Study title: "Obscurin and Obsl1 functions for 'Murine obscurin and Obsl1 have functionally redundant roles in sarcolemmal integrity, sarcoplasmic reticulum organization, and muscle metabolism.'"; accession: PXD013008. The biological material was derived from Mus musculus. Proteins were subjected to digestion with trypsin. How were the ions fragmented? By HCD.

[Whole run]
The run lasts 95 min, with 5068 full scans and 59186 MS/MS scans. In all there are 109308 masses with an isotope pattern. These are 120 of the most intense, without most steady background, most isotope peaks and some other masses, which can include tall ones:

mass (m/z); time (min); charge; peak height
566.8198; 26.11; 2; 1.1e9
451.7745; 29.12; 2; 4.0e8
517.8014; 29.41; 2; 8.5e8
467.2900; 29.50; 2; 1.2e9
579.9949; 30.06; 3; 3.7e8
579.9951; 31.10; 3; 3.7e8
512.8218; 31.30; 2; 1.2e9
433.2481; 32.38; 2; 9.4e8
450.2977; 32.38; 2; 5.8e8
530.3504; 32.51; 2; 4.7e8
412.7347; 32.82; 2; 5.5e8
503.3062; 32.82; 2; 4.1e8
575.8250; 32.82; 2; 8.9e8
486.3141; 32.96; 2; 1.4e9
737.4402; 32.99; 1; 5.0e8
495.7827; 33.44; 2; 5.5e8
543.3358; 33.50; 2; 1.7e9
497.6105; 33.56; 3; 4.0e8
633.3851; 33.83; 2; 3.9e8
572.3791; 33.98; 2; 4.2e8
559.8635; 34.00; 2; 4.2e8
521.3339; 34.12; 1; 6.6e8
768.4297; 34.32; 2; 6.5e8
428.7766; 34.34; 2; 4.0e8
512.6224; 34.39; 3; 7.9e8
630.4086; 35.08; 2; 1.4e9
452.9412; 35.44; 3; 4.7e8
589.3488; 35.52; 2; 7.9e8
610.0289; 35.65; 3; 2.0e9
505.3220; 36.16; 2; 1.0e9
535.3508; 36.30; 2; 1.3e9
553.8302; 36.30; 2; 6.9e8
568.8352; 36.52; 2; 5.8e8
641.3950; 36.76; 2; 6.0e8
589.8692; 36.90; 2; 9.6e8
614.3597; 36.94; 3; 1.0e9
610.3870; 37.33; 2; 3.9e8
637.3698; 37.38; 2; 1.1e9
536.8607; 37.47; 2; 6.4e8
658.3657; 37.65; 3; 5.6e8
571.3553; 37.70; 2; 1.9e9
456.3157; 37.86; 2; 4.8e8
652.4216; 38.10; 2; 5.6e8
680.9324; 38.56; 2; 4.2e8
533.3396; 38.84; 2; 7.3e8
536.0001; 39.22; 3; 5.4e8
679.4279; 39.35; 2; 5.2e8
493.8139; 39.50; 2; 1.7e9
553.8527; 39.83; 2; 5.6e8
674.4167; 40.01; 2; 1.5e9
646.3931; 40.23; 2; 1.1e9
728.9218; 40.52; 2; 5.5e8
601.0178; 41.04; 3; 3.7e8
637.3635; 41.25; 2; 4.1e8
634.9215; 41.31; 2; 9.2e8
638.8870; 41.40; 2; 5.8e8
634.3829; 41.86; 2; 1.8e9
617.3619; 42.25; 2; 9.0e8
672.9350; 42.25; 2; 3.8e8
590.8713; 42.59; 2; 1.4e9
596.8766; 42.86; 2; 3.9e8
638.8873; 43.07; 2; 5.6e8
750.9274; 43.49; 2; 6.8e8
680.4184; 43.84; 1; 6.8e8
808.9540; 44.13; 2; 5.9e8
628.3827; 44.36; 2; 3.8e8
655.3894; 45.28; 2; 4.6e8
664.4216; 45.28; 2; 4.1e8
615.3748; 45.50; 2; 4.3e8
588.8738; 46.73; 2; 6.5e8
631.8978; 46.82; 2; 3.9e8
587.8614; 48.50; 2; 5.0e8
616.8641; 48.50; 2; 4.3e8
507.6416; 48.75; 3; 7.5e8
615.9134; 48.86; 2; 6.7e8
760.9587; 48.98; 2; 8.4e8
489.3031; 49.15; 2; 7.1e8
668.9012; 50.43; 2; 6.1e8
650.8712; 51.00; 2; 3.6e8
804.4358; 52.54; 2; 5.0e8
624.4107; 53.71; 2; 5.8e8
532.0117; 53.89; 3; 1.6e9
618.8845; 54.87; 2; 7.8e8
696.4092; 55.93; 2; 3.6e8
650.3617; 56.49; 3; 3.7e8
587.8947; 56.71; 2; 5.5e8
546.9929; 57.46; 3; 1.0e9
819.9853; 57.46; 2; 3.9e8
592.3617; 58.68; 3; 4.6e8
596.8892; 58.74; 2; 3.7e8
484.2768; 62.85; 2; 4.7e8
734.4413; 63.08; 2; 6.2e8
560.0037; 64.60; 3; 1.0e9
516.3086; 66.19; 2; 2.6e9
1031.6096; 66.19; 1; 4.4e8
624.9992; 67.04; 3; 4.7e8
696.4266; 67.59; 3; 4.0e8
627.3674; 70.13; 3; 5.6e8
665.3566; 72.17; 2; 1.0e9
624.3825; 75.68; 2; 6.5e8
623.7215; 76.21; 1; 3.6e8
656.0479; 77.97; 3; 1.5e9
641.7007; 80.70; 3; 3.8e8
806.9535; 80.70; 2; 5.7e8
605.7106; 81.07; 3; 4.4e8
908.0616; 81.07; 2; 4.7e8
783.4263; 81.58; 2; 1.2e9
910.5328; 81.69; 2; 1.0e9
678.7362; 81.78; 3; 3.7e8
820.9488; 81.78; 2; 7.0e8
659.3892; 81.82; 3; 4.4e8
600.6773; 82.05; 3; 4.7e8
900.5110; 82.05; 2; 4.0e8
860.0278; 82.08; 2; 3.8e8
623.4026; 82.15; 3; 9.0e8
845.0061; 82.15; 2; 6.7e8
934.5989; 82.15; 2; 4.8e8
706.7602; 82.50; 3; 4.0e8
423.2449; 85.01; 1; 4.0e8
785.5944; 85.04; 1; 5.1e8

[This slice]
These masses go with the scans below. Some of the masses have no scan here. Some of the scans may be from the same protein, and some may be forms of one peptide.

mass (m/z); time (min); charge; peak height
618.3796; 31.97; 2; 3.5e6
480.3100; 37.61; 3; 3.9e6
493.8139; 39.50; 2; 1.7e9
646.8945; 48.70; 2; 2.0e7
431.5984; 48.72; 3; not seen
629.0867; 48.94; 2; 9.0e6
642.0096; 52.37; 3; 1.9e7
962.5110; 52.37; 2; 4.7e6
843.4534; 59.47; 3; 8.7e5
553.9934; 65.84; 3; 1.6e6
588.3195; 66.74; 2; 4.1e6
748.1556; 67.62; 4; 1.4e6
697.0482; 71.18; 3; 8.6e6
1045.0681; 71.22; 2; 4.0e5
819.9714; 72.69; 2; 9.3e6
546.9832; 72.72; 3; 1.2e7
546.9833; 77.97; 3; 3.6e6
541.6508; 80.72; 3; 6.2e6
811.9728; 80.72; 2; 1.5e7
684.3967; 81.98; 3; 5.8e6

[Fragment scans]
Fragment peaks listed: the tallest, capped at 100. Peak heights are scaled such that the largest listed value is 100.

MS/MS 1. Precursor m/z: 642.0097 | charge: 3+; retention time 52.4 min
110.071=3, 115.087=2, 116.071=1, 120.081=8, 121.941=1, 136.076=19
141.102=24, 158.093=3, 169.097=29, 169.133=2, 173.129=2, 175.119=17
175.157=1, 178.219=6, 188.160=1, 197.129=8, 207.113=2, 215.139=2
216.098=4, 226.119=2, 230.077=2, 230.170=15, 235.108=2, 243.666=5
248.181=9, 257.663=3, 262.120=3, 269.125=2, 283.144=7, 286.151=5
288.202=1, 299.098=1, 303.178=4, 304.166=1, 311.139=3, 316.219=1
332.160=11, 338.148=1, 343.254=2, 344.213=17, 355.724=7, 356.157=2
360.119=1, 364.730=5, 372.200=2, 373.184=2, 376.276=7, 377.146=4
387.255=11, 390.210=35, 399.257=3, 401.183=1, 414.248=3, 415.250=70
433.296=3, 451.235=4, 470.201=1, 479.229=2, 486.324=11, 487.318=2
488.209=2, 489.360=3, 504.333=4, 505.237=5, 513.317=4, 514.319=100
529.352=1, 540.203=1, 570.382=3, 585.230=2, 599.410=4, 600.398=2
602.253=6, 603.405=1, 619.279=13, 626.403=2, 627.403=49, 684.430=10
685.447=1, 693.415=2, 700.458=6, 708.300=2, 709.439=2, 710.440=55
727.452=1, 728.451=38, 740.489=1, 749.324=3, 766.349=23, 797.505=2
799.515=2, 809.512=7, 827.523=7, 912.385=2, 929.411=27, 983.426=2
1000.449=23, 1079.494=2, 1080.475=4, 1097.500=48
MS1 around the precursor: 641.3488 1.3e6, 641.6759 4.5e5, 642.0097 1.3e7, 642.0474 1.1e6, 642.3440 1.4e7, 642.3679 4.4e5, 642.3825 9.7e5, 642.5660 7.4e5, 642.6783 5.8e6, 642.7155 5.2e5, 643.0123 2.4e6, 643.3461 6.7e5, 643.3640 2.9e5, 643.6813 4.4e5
What it could be:
* (tmt)-NAVITVPAYFNDSQR (99%)
Protein: Heat shock 70 kDa protein 1A (Hspa1a, Q61696) (or a close relative)
Ion assignments: 120.08: immonium F, 136.08: immonium Y, 141.10: int PA-28, 158.09: y1-17, 169.10: int PA, 169.13: int VP-28, 175.12: y1, 197.13: int VP, 207.11: int AY-28, 215.14: int IT, 216.10: int SQ, 230.08: int ND, 230.17: intact tag, 235.11: int AY, 262.12: int FN, 283.14: int YF-28, 286.15: y2-17, 303.18: y2, 311.14: int YF, 316.22: a1, 332.16: int PAY, 344.21: b1, 372.20: y3-18, 373.18: y3-17, 377.15: int FND, 387.26: a2, 390.21: y3, 415.25: b2, 479.23: int PAYF, 486.32: a3, 488.21: y4-17, 505.24: y4, 514.32: b3, 599.41: a4, 602.25: y5-17, 619.28: y5, 627.40: b4, 700.46: a5, 708.30: int PAYFND, 710.44: b5-18, 728.45: b5, 749.32: y6-17, 766.35: y6, 809.51: b6-18, 827.52: b6, 912.39: y7-17, 929.41: y7, 983.43: y8-17, 1000.45: y8, 1079.49: y9-18, 1080.48: y9-17, 1097.50: y9

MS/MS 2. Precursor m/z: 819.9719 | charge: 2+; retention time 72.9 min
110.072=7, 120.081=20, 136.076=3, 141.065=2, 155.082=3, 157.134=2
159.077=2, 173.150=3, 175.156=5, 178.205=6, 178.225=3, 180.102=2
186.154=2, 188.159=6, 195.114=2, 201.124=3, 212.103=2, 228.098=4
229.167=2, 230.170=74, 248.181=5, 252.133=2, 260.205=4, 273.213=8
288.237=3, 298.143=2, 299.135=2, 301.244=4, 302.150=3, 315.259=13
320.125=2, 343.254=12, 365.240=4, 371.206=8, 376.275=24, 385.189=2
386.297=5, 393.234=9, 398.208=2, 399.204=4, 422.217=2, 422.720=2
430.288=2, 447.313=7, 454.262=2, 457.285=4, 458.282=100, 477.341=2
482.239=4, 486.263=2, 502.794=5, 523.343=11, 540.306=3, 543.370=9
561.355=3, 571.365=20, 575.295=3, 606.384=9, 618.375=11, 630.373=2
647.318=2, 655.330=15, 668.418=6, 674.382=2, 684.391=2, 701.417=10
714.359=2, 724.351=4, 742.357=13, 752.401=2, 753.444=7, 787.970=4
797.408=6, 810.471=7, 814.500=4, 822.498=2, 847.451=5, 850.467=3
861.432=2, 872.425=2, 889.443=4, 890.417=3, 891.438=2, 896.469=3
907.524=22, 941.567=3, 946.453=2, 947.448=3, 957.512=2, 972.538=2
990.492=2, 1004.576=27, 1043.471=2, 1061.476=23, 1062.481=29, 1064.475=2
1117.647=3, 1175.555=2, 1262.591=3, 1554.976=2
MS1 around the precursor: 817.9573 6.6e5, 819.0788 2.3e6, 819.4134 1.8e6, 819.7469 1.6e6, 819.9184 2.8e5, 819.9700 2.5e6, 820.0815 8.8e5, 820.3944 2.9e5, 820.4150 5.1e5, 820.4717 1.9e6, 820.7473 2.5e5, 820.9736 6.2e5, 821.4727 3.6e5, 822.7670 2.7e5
What it could be:
* (tmt)-LDLPPGFM(ox)FK(tmt) (99%)
Protein: Myc box-dependent-interacting protein 1 (Bin1, O08539)
Ion assignments: 120.08: immonium F, 230.17: intact tag, 252.13: int PPG, 302.15: int PGF, 315.26: a1, 343.25: b1, 376.28: y1, 399.20: int PPGF, 430.29: a2, 454.26: y6-64(2+), 458.28: b2, 486.26: y6(2+), 523.34: y2, 543.37: a3, 571.37: b3, 606.38: y3-64, 668.42: b4, 787.97: p-64(2+), 810.47: y5-64, 822.50: b6, 907.52: y6-64, 1004.58: y7-64
Likely co-fragmented peptide: (tmt)-YFDSFGDLSSASAIM(ox)GNAK(tmt), 3+, precursor 819.08. Ions: 447.31: y2, 540.31: b2, 561.36: y3, 618.38: y4, 655.33: b3, 742.36: b4, 946.45: b6, 1061.48: b7

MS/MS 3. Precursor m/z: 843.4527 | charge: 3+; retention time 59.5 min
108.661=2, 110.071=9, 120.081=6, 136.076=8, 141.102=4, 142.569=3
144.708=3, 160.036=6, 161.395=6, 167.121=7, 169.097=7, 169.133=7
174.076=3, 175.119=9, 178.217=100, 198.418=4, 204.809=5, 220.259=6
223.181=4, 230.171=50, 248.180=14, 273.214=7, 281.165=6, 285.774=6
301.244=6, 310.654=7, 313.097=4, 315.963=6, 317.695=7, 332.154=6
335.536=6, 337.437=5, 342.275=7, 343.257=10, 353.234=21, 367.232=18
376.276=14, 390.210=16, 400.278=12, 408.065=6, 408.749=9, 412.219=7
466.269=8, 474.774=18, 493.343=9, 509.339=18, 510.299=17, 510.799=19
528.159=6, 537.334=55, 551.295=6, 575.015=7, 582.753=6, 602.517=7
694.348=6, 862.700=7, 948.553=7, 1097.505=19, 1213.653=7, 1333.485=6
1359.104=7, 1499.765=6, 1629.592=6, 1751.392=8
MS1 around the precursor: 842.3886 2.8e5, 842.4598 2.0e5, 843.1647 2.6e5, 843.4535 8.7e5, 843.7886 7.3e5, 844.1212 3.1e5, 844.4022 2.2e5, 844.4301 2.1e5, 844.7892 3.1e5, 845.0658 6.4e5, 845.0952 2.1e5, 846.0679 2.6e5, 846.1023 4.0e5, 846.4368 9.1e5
Relative to scan 1, this peptide measures about 604.33 Da heavier. Recurring here: scan 1's y1, y3 and y9. Moved by the same mass: scan 1's b1 to 948.55 (b7 here).
What it could be:
* (tmt)-LGHPVTNAVITVPAYFNDSQR (99%)
Protein: Heat shock 70 kDa protein 1A (Hspa1a, Q61696) (or a close relative)
Ion assignments: 110.07: immonium H, 120.08: immonium F, 136.08: immonium Y, 175.12: y1, 230.17: intact tag, 317.70: b4(2+), 343.26: b1, 367.23: b5(2+), 390.21: y3, 400.28: b2, 408.75: b6-18(2+), 412.22: int PVTN, 466.27: b7-17(2+), 474.77: b7(2+), 509.34: a3, 510.30: b8(2+), 510.80: b8(2+) isotope, 537.33: b3, 948.55: b7, 1097.51: y9

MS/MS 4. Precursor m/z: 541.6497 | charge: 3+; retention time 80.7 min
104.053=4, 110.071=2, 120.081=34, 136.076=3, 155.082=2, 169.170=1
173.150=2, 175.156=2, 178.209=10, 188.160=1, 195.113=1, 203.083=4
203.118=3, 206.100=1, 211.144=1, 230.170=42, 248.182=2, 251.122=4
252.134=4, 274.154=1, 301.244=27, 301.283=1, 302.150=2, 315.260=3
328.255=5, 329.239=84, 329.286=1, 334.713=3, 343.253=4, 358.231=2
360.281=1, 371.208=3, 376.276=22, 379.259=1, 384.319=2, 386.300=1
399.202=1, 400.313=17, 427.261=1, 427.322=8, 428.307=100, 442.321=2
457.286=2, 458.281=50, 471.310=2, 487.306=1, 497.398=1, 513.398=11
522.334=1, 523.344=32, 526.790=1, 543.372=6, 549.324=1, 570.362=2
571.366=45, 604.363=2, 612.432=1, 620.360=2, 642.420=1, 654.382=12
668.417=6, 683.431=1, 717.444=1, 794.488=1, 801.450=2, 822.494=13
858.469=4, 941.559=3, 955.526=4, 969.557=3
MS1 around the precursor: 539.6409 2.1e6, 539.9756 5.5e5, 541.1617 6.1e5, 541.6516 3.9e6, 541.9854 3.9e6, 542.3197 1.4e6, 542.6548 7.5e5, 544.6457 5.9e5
Relative to scan 2, this peptide measures about 16.00 Da lighter. The peaks in common include scan 2's b1, b2, b3, b4, b6, y1 and y2.
What it could be:
* (tmt)-LDLPPGFMFK(tmt) (99%)
Protein: Myc box-dependent-interacting protein 1 (Bin1, O08539)
Ion assignments: 104.05: immonium M, 120.08: immonium F, 230.17: intact tag, 252.13: int PPG, 302.15: int PGF, 315.26: a1, 343.25: b1, 376.28: y1, 399.20: int PPGF, 458.28: b2, 523.34: y2, 526.79: y7(2+), 543.37: a3, 571.37: b3, 654.38: y3, 668.42: b4, 801.45: y4, 822.49: b6, 858.47: y5, 941.56: a7, 955.53: y6, 969.56: b7

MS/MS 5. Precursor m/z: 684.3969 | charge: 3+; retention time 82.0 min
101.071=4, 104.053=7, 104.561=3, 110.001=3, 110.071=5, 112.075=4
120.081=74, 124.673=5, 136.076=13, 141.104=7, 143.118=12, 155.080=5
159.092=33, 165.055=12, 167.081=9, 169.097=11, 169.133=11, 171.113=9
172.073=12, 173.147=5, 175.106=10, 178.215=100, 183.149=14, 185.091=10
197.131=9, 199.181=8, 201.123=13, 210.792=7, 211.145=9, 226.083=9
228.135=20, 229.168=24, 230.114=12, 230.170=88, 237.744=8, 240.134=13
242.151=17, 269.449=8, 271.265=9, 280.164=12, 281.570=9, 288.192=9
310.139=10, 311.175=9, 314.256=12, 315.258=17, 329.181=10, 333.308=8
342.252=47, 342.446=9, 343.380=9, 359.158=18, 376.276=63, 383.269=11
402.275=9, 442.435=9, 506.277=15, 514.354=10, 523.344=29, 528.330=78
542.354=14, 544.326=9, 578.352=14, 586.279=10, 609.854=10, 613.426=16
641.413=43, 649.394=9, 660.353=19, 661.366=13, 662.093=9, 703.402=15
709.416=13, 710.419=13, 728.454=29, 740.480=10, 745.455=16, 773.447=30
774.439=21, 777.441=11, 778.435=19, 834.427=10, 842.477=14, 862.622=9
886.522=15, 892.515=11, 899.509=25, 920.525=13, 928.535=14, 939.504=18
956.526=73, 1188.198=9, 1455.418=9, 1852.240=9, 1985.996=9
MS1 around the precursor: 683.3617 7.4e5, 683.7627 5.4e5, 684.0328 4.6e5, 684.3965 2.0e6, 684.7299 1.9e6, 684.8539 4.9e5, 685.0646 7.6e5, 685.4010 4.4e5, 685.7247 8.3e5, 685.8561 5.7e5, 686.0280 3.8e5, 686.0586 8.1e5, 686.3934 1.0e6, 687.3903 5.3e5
What it could be:
* (tmt)-FEPGILQLSQWFK(tmt) (90%)
Protein: Prostaglandin reductase 2 (Ptgr2, Q8VDQ1)
Ion assignments: 101.07: immonium Q, 120.08: immonium F, 159.09: immonium W, 230.17: intact tag, 376.28: y1, 506.28: b2, 523.34: y2, 660.35: b4, 709.42: y3, 773.45: b5, 886.52: b6

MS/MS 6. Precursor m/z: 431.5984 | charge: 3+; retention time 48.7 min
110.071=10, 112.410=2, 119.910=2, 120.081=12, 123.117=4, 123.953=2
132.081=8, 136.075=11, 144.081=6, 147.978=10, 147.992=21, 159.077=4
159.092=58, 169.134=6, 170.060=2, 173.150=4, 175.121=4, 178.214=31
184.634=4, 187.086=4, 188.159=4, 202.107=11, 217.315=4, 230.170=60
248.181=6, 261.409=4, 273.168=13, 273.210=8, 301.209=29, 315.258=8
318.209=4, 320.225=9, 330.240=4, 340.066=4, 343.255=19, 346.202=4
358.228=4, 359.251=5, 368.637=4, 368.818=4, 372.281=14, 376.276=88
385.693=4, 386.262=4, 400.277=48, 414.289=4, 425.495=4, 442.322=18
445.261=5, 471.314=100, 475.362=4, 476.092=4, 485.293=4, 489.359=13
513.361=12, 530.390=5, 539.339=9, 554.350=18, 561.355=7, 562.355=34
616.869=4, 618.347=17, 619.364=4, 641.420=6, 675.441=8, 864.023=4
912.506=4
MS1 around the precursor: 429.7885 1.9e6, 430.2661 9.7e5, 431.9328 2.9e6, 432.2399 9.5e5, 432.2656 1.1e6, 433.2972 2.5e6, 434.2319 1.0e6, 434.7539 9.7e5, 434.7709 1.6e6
What it could be:
* (tmt)-AVAM(ox)LWK(tmt) (99%)
Protein: Succinate dehydrogenase [ubiquinone] cytochrome b small subunit, mitochondrial (Sdhd, Q9CXV1)
Ion assignments: 159.09: immonium W, 230.17: intact tag, 273.17: y2-17(2+), 273.21: a1, 301.21: b1, 359.25: y1-17, 372.28: a2, 376.28: y1, 400.28: b2, 471.31: b3, 554.35: b4-64, 562.36: y2, 618.35: b4, 675.44: y3

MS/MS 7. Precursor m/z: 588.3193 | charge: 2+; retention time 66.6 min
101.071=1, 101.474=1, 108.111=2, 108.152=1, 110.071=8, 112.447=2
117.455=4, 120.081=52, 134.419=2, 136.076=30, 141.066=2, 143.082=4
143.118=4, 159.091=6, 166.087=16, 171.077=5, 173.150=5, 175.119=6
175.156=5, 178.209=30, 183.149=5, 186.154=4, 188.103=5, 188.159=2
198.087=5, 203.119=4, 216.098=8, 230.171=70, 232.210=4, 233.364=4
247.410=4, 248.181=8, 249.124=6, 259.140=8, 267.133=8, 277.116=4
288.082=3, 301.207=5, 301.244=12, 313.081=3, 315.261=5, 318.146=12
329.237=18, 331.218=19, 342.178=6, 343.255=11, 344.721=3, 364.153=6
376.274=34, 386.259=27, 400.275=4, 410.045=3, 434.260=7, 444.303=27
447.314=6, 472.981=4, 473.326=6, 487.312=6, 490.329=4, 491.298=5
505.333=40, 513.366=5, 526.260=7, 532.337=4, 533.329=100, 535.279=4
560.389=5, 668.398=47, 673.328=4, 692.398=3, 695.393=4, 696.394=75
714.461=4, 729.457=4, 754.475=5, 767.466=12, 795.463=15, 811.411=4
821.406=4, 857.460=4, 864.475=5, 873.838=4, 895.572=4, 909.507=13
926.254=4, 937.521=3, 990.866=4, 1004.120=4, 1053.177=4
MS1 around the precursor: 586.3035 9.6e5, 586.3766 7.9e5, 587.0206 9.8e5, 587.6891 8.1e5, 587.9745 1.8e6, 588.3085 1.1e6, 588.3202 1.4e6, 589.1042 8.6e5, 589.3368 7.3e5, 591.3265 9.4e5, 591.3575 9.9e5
What it could be:
* (tmt)-VGFYVNTF (99%)
Protein: Myc box-dependent-interacting protein 1 (Bin1, O08539) (or a close relative)
Ion assignments: 120.08: immonium F, 136.08: immonium Y, 166.09: y1, 188.10: int NT-28, 198.09: int NT-18, 216.10: int NT, 230.17: intact tag, 249.12: y2-18, 267.13: y2, 301.24: a1, 329.24: b1, 364.15: y3-17, 386.26: b2, 505.33: a3, 533.33: b3, 668.40: a4, 696.39: b4, 767.47: a5, 795.46: b5, 909.51: b6

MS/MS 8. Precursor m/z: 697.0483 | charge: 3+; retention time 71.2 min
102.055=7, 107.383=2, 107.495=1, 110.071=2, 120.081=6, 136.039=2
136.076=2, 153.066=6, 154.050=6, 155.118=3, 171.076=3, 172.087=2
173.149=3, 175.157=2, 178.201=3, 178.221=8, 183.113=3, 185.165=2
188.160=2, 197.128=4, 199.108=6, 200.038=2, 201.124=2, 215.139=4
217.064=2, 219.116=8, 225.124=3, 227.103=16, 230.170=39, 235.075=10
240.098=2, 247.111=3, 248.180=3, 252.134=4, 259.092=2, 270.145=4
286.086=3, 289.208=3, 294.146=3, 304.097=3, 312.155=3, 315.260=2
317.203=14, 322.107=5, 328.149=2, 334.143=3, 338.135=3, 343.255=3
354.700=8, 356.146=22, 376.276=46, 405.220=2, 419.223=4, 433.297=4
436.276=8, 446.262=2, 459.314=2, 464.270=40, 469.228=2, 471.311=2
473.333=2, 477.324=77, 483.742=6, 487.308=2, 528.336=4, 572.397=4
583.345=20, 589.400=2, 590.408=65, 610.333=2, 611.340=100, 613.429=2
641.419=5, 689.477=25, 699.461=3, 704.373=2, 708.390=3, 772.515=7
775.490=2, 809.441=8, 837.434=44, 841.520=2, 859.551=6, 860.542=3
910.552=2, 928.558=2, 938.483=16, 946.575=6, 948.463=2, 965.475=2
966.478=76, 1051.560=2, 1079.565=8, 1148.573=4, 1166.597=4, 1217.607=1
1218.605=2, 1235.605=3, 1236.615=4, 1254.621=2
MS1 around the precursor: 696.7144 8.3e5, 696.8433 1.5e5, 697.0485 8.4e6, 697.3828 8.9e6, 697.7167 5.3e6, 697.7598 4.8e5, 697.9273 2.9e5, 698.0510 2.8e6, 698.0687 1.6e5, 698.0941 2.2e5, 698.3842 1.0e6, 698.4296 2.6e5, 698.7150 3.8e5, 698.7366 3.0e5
What it could be:
* (tmt)-SFFPEEISSM(ox)VLTK(tmt) (99%)
Protein: Heat shock 70 kDa protein 1A (Hspa1a, Q61696) (or a close relative)
Ion assignments: 102.06: immonium E, 120.08: immonium F, 183.11: int IS-18, 197.13: int LT-18, 199.11: int PE-28, 201.12: int IS, 215.14: int LT, 217.06: int SM(ox)-18, 219.12: int M(ox)V-28, 227.10: int PE, 230.17: intact tag, 235.08: int SM(ox), 247.11: int M(ox)V, 259.09: int EE, 289.21: a1, 304.10: int SSM(ox)-18, 317.20: b1, 322.11: int SSM(ox), 334.14: int SM(ox)V, 338.14: int PEE-18, 356.15: int PEE, 376.28: y1, 436.28: a2, 446.26: b2-18, 459.31: y2-18, 464.27: b2, 469.23: int PEEI, 477.32: y2, 572.40: y3-18, 583.35: a3, 590.41: y3, 611.34: b3, 689.48: y4, 708.39: b4, 772.52: y5-64, 809.44: a5, 837.43: b5, 859.55: y6-64, 938.48: a6, 946.58: y7-64, 948.46: b6-18, 966.48: b6, 1051.56: a7, 1079.57: b7, 1166.60: b8, 1235.61: b9-18, 1236.62: b9-18 isotope

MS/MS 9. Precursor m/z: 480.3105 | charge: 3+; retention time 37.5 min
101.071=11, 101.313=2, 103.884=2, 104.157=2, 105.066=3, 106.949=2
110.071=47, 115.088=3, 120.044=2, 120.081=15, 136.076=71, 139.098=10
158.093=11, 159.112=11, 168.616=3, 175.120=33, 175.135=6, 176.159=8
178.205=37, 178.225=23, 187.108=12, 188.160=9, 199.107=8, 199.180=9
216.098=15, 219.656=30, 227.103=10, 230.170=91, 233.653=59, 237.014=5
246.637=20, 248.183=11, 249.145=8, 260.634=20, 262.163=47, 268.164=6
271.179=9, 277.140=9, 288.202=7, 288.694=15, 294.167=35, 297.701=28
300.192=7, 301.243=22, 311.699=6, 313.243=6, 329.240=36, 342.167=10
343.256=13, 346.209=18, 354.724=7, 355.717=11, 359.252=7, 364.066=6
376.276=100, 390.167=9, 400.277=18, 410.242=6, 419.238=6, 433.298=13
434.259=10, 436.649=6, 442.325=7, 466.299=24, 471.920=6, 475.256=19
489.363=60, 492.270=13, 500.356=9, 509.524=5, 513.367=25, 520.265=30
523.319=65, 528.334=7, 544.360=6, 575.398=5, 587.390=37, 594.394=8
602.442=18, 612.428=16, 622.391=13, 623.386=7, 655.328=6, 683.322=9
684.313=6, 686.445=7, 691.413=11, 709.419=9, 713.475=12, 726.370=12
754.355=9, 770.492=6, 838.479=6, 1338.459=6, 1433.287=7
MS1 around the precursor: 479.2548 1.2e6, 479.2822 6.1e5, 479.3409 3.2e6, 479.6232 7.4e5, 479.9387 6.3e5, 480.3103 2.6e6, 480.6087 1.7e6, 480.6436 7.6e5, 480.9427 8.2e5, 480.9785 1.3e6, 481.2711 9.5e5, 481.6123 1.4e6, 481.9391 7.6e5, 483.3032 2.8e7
What it could be:
* (tmt)-VHGVSQLIK(tmt) (99%)
Protein: Leucine carboxyl methyltransferase 1 (Lcmt1, A2RTH5)
Ion assignments: 101.07: immonium Q, 110.07: immonium H, 230.17: intact tag, 233.65: b2(2+), 262.16: b3(2+), 301.24: a1, 311.70: b4(2+), 329.24: b1, 346.21: b5-18(2+), 359.25: y1-17, 376.28: y1, 410.24: b6-18(2+), 419.24: b6(2+), 466.30: b2, 489.36: y2, 523.32: b3, 594.39: a4, 602.44: y3, 622.39: b4, 691.41: b5-18, 709.42: b5, 713.48: y4-17

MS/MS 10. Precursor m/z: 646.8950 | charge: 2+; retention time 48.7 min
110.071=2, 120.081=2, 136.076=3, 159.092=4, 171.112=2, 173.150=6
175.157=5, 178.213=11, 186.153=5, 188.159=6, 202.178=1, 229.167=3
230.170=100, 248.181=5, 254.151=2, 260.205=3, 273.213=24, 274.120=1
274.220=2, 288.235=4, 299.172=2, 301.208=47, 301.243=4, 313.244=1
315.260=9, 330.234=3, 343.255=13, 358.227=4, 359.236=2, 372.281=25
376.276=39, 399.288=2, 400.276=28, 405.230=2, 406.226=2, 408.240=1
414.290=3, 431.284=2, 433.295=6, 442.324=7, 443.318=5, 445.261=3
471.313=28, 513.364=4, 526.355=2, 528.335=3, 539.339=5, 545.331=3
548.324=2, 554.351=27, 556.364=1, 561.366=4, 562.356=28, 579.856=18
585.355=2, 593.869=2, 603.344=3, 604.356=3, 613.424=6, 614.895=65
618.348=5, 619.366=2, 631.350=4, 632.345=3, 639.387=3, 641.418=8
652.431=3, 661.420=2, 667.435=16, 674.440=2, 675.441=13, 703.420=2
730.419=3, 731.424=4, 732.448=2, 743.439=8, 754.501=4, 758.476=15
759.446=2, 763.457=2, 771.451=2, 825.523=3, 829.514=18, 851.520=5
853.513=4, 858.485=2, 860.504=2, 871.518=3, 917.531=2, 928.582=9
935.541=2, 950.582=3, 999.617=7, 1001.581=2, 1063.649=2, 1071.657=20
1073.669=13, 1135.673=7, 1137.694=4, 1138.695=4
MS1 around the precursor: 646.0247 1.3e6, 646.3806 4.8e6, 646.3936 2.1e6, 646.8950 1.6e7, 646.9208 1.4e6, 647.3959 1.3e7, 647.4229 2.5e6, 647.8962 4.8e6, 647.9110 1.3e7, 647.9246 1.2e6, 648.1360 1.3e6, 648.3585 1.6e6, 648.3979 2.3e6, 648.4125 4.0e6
The same neutral mass as scan 6, in a different charge state and at about the same time. Shared peaks include that scan's b1, b2, b3, b4, y1, y2 and y3.
What it could be:
* (tmt)-AVAM(ox)LWK(tmt) (99%)
Protein: Succinate dehydrogenase [ubiquinone] cytochrome b small subunit, mitochondrial (Sdhd, Q9CXV1)
Ion assignments: 159.09: immonium W, 230.17: intact tag, 273.21: a1, 301.21: b1, 372.28: a2, 376.28: y1, 400.28: b2, 443.32: a3, 471.31: b3, 545.33: y2-17, 554.35: b4-64, 562.36: y2, 614.90: p-64(2+), 618.35: b4, 667.44: b5-64, 675.44: y3, 758.48: y4-64, 829.51: y5-64, 853.51: b6-64, 928.58: y6-64
Likely co-fragmented peptide: (tmt)-LVAQLYK(tmt), 2+, precursor 646.92. Ions: 442.32: b2, 513.36: b3, 539.34: y2, 641.42: b4, 754.50: b5, 851.52: y5

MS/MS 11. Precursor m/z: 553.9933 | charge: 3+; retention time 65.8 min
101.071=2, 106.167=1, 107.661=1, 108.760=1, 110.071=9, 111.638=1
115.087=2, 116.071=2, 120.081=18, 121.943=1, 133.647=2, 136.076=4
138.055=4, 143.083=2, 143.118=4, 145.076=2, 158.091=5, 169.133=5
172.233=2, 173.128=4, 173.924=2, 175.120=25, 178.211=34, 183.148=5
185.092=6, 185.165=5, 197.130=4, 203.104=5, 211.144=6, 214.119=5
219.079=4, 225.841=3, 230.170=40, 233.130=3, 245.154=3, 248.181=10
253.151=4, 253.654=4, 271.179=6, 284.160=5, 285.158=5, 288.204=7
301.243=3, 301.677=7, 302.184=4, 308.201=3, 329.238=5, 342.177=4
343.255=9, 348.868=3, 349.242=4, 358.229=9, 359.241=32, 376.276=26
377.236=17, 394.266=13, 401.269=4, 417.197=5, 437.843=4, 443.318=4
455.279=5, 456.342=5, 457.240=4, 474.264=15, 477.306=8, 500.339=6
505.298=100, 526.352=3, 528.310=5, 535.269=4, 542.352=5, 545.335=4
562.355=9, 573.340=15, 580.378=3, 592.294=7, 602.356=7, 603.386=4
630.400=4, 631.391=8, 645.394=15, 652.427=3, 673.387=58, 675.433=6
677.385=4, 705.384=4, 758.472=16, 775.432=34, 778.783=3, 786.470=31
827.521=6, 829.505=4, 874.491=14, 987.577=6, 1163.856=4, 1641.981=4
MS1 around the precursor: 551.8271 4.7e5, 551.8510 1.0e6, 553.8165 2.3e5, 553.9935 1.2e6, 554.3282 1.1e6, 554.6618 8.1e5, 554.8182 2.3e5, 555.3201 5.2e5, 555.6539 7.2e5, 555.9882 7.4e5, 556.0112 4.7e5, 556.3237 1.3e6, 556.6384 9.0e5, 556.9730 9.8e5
What it could be:
* (tmt)-FQPALVTTVDALR (99%)
Protein: Ubiquitin carboxyl-terminal hydrolase 24 (Usp24, B1AY13)
Ion assignments: 101.07: immonium Q, 120.08: immonium F, 158.09: y1-17, 175.12: y1, 185.09: int TT-18, 203.10: int TT, 230.17: intact tag, 271.18: y2-17, 288.20: y2, 349.24: a1, 359.24: y3, 377.24: b1, 417.20: int TTVD, 457.24: y4-17, 474.26: y4, 477.31: a2, 505.30: b2, 573.34: y5, 602.36: b3, 645.39: a4, 673.39: b4, 758.47: a5, 775.43: y7, 786.47: b5, 874.49: y8, 987.58: y9

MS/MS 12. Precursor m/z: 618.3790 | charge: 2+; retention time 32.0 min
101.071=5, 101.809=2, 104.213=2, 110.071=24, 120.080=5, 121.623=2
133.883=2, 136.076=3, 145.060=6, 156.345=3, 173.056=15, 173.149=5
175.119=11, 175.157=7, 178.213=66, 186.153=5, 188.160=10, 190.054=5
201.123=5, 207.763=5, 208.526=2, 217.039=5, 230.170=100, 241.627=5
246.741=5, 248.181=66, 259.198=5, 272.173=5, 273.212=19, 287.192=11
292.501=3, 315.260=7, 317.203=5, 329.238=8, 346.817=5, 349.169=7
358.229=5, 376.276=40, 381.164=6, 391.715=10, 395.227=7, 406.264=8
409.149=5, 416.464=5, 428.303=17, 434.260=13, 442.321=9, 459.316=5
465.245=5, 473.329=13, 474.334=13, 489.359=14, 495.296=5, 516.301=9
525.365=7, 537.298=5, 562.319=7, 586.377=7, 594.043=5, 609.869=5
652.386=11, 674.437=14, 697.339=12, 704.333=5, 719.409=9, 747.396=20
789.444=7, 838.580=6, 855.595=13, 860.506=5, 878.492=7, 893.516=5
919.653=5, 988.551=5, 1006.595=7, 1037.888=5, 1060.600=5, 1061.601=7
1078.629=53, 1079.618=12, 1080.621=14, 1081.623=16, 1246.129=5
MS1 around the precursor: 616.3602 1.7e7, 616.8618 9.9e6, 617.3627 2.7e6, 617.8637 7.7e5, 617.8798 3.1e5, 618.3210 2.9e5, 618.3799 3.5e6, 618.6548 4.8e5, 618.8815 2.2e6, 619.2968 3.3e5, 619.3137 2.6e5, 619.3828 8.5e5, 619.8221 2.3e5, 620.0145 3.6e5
What it could be:
* (tmt)-GFQGQLK(tmt) (55%)
Protein: 5-oxoprolinase (Oplah, Q8K010), if the peptide is right
Ion assignments: 101.07: immonium Q, 120.08: immonium F, 230.17: intact tag, 259.20: a1, 287.19: b1, 376.28: y1, 406.26: a2, 434.26: b2, 489.36: y2, 562.32: b3, 609.87: p-17(2+), 674.44: y4, 719.41: a5, 747.40: b5

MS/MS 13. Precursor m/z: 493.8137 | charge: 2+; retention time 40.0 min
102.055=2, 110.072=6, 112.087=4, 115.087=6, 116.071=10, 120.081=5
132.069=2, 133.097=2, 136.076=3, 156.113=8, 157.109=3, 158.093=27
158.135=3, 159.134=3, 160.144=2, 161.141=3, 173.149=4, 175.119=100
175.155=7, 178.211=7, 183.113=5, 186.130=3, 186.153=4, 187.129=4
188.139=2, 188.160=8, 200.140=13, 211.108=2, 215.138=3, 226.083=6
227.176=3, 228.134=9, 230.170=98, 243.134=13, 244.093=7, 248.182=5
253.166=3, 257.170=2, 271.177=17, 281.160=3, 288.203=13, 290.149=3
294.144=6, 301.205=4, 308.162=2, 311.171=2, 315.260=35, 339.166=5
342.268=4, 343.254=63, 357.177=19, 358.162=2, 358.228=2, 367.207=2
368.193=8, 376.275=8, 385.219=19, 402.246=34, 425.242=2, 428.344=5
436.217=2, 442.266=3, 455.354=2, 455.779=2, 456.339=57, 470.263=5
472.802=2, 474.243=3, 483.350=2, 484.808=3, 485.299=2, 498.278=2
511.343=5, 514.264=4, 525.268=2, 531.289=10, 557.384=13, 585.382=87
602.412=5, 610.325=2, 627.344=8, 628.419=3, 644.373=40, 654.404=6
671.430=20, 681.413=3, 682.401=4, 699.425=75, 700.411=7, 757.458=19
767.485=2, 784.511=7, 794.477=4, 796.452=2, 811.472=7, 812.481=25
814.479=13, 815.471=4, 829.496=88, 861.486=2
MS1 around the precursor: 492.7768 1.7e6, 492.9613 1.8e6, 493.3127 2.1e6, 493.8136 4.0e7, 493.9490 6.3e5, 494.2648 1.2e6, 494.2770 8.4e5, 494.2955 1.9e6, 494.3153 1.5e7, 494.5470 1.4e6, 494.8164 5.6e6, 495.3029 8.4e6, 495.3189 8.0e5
What it could be:
* (tmt)-IIGADLR (55%)
Protein: Leucine carboxyl methyltransferase 1 (Lcmt1, A2RTH5), if the peptide is right
Ion assignments: 112.09: immonium R-17, 157.11: y1-18, 158.09: y1-17, 175.12: y1, 230.17: intact tag, 244.09: int GAD, 271.18: y2-17, 288.20: y2, 315.26: a1, 343.25: b1, 357.18: int IGAD, 385.22: y3-18, 428.34: a2, 456.34: b2, 484.81: p-18(2+), 485.30: p-17(2+), 514.26: y5-17, 531.29: y5, 627.34: y6-17, 644.37: y6, 671.43: a5, 681.41: b5-18, 699.43: b5

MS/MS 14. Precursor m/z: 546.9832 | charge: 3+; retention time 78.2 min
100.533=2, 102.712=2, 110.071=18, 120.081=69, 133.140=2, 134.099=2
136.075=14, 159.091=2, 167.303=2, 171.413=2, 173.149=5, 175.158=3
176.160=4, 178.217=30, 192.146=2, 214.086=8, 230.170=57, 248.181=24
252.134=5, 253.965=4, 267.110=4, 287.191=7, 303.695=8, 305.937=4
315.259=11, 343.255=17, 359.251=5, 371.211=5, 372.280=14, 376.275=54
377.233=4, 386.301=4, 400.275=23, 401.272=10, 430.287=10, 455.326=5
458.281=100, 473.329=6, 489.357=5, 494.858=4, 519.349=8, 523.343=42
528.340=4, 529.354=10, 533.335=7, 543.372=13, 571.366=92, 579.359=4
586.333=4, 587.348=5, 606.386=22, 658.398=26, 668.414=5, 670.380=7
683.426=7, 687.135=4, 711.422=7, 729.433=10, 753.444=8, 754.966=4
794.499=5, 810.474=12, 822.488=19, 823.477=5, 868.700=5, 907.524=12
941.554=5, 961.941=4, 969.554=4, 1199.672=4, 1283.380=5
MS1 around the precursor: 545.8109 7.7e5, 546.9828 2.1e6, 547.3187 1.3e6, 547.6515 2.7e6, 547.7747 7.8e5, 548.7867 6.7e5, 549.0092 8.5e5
Same neutral mass as scan 2, in a different charge state, but 5 min later. The peaks in common include scan 2's b1, b2, b3, b4, b6, y1 and y2.
What it could be:
* (tmt)-LDLPPGFM(ox)FK(tmt) (99%)
Protein: Myc box-dependent-interacting protein 1 (Bin1, O08539)
Ion assignments: 120.08: immonium F, 230.17: intact tag, 252.13: int PPG, 315.26: a1, 343.26: b1, 359.25: y1-17, 376.28: y1, 430.29: a2, 458.28: b2, 523.34: y2, 543.37: a3, 571.37: b3, 668.41: b4, 670.38: y3, 753.44: y4-64, 794.50: a6, 810.47: y5-64, 822.49: b6, 907.52: y6-64, 969.55: b7, 1199.67: b9-64

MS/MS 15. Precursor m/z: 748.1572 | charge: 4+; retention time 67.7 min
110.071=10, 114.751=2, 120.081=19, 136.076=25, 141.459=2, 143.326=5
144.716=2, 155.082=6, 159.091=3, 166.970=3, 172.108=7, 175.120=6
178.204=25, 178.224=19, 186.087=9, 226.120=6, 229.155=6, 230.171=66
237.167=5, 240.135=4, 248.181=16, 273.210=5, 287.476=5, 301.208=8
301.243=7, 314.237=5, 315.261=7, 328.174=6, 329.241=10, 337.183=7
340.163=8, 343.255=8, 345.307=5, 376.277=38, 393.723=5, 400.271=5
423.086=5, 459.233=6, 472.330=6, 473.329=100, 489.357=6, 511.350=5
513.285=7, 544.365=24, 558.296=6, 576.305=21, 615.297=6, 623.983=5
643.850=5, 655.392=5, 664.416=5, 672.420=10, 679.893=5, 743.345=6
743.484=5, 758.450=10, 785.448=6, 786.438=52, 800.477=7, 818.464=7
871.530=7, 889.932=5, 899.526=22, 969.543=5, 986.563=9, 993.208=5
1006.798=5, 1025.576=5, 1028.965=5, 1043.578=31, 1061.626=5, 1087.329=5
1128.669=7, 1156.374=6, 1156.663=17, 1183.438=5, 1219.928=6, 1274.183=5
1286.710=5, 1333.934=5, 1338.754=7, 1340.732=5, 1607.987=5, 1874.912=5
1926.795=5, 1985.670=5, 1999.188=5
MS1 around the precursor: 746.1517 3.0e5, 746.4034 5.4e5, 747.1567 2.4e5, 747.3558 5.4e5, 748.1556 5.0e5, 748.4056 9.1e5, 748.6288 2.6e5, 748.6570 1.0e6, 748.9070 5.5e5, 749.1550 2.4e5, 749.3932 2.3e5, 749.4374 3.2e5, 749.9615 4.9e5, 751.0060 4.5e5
What it could be:
* (tmt)-VC(cam)SPIISGLYQGAGAPGAGGFGAQAPK(tmt) (99%)
Protein: Heat shock 70 kDa protein 1A (Hspa1a, Q61696)
Ion assignments: 120.08: immonium F, 136.08: immonium Y, 155.08: int PG, 186.09: int QG, 226.12: int GAP, 230.17: intact tag, 237.17: y2(2+), 301.24: a1, 329.24: b1, 340.16: int PGAGG, 376.28: y1, 473.33: y2, 544.37: y3, 558.30: b3-18, 576.31: b3, 643.85: y12(2+), 655.39: y4-17, 672.42: y4, 758.45: a5, 786.44: b5, 800.48: y6, 871.53: a6, 899.53: b6, 986.56: b7, 1025.58: b8-18, 1043.58: b8, 1128.67: a9, 1156.66: b9, 1286.71: y12, 1340.73: y13-17

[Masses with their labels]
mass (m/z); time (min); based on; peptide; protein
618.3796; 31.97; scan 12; (tmt)-GFQGQLK(tmt) (uncertain); Oplah, if the peptide is right
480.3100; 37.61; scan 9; (tmt)-VHGVSQLIK(tmt); Lcmt1
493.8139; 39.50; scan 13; (tmt)-IIGADLR (uncertain); Lcmt1, if the peptide is right
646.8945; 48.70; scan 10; (tmt)-AVAM(ox)LWK(tmt); Sdhd
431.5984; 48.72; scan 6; (tmt)-AVAM(ox)LWK(tmt); Sdhd
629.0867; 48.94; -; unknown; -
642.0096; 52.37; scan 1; (tmt)-NAVITVPAYFNDSQR; Hspa1a (or a close relative)
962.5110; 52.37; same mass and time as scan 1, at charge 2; (tmt)-NAVITVPAYFNDSQR; Hspa1a (or a close relative)
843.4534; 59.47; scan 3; (tmt)-LGHPVTNAVITVPAYFNDSQR; Hspa1a (or a close relative)
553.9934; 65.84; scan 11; (tmt)-FQPALVTTVDALR; Usp24
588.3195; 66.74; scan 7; (tmt)-VGFYVNTF; Bin1 (or a close relative)
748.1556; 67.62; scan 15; (tmt)-VC(cam)SPIISGLYQGAGAPGAGGFGAQAPK(tmt); Hspa1a
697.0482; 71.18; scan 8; (tmt)-SFFPEEISSM(ox)VLTK(tmt); Hspa1a (or a close relative)
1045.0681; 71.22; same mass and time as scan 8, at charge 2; (tmt)-SFFPEEISSM(ox)VLTK(tmt); Hspa1a (or a close relative)
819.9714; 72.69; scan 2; (tmt)-LDLPPGFM(ox)FK(tmt); Bin1
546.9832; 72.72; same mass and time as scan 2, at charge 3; (tmt)-LDLPPGFM(ox)FK(tmt); Bin1
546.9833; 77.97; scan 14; (tmt)-LDLPPGFM(ox)FK(tmt); Bin1
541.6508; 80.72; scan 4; (tmt)-LDLPPGFMFK(tmt); Bin1
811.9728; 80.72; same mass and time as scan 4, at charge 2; (tmt)-LDLPPGFMFK(tmt); Bin1
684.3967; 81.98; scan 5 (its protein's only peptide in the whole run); (tmt)-FEPGILQLSQWFK(tmt); Ptgr2 (rests on one peptide)

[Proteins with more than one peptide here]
- Scans 1, 3, 8 and 15: 4 peptides of Heat shock 70 kDa protein 1A (Hspa1a, Q61696). These scans cover residues 113-126, 135-155 and 602-628 of its 641 residues. 3 of the peptides could also come from a close relative.
- Scans 2, 4, 7 and 14: 2 peptides of Myc box-dependent-interacting protein 1 (Bin1, O08539). These scans cover residues 235-242 and 510-519 of its 588 residues. 1 of the peptides could also come from a close relative.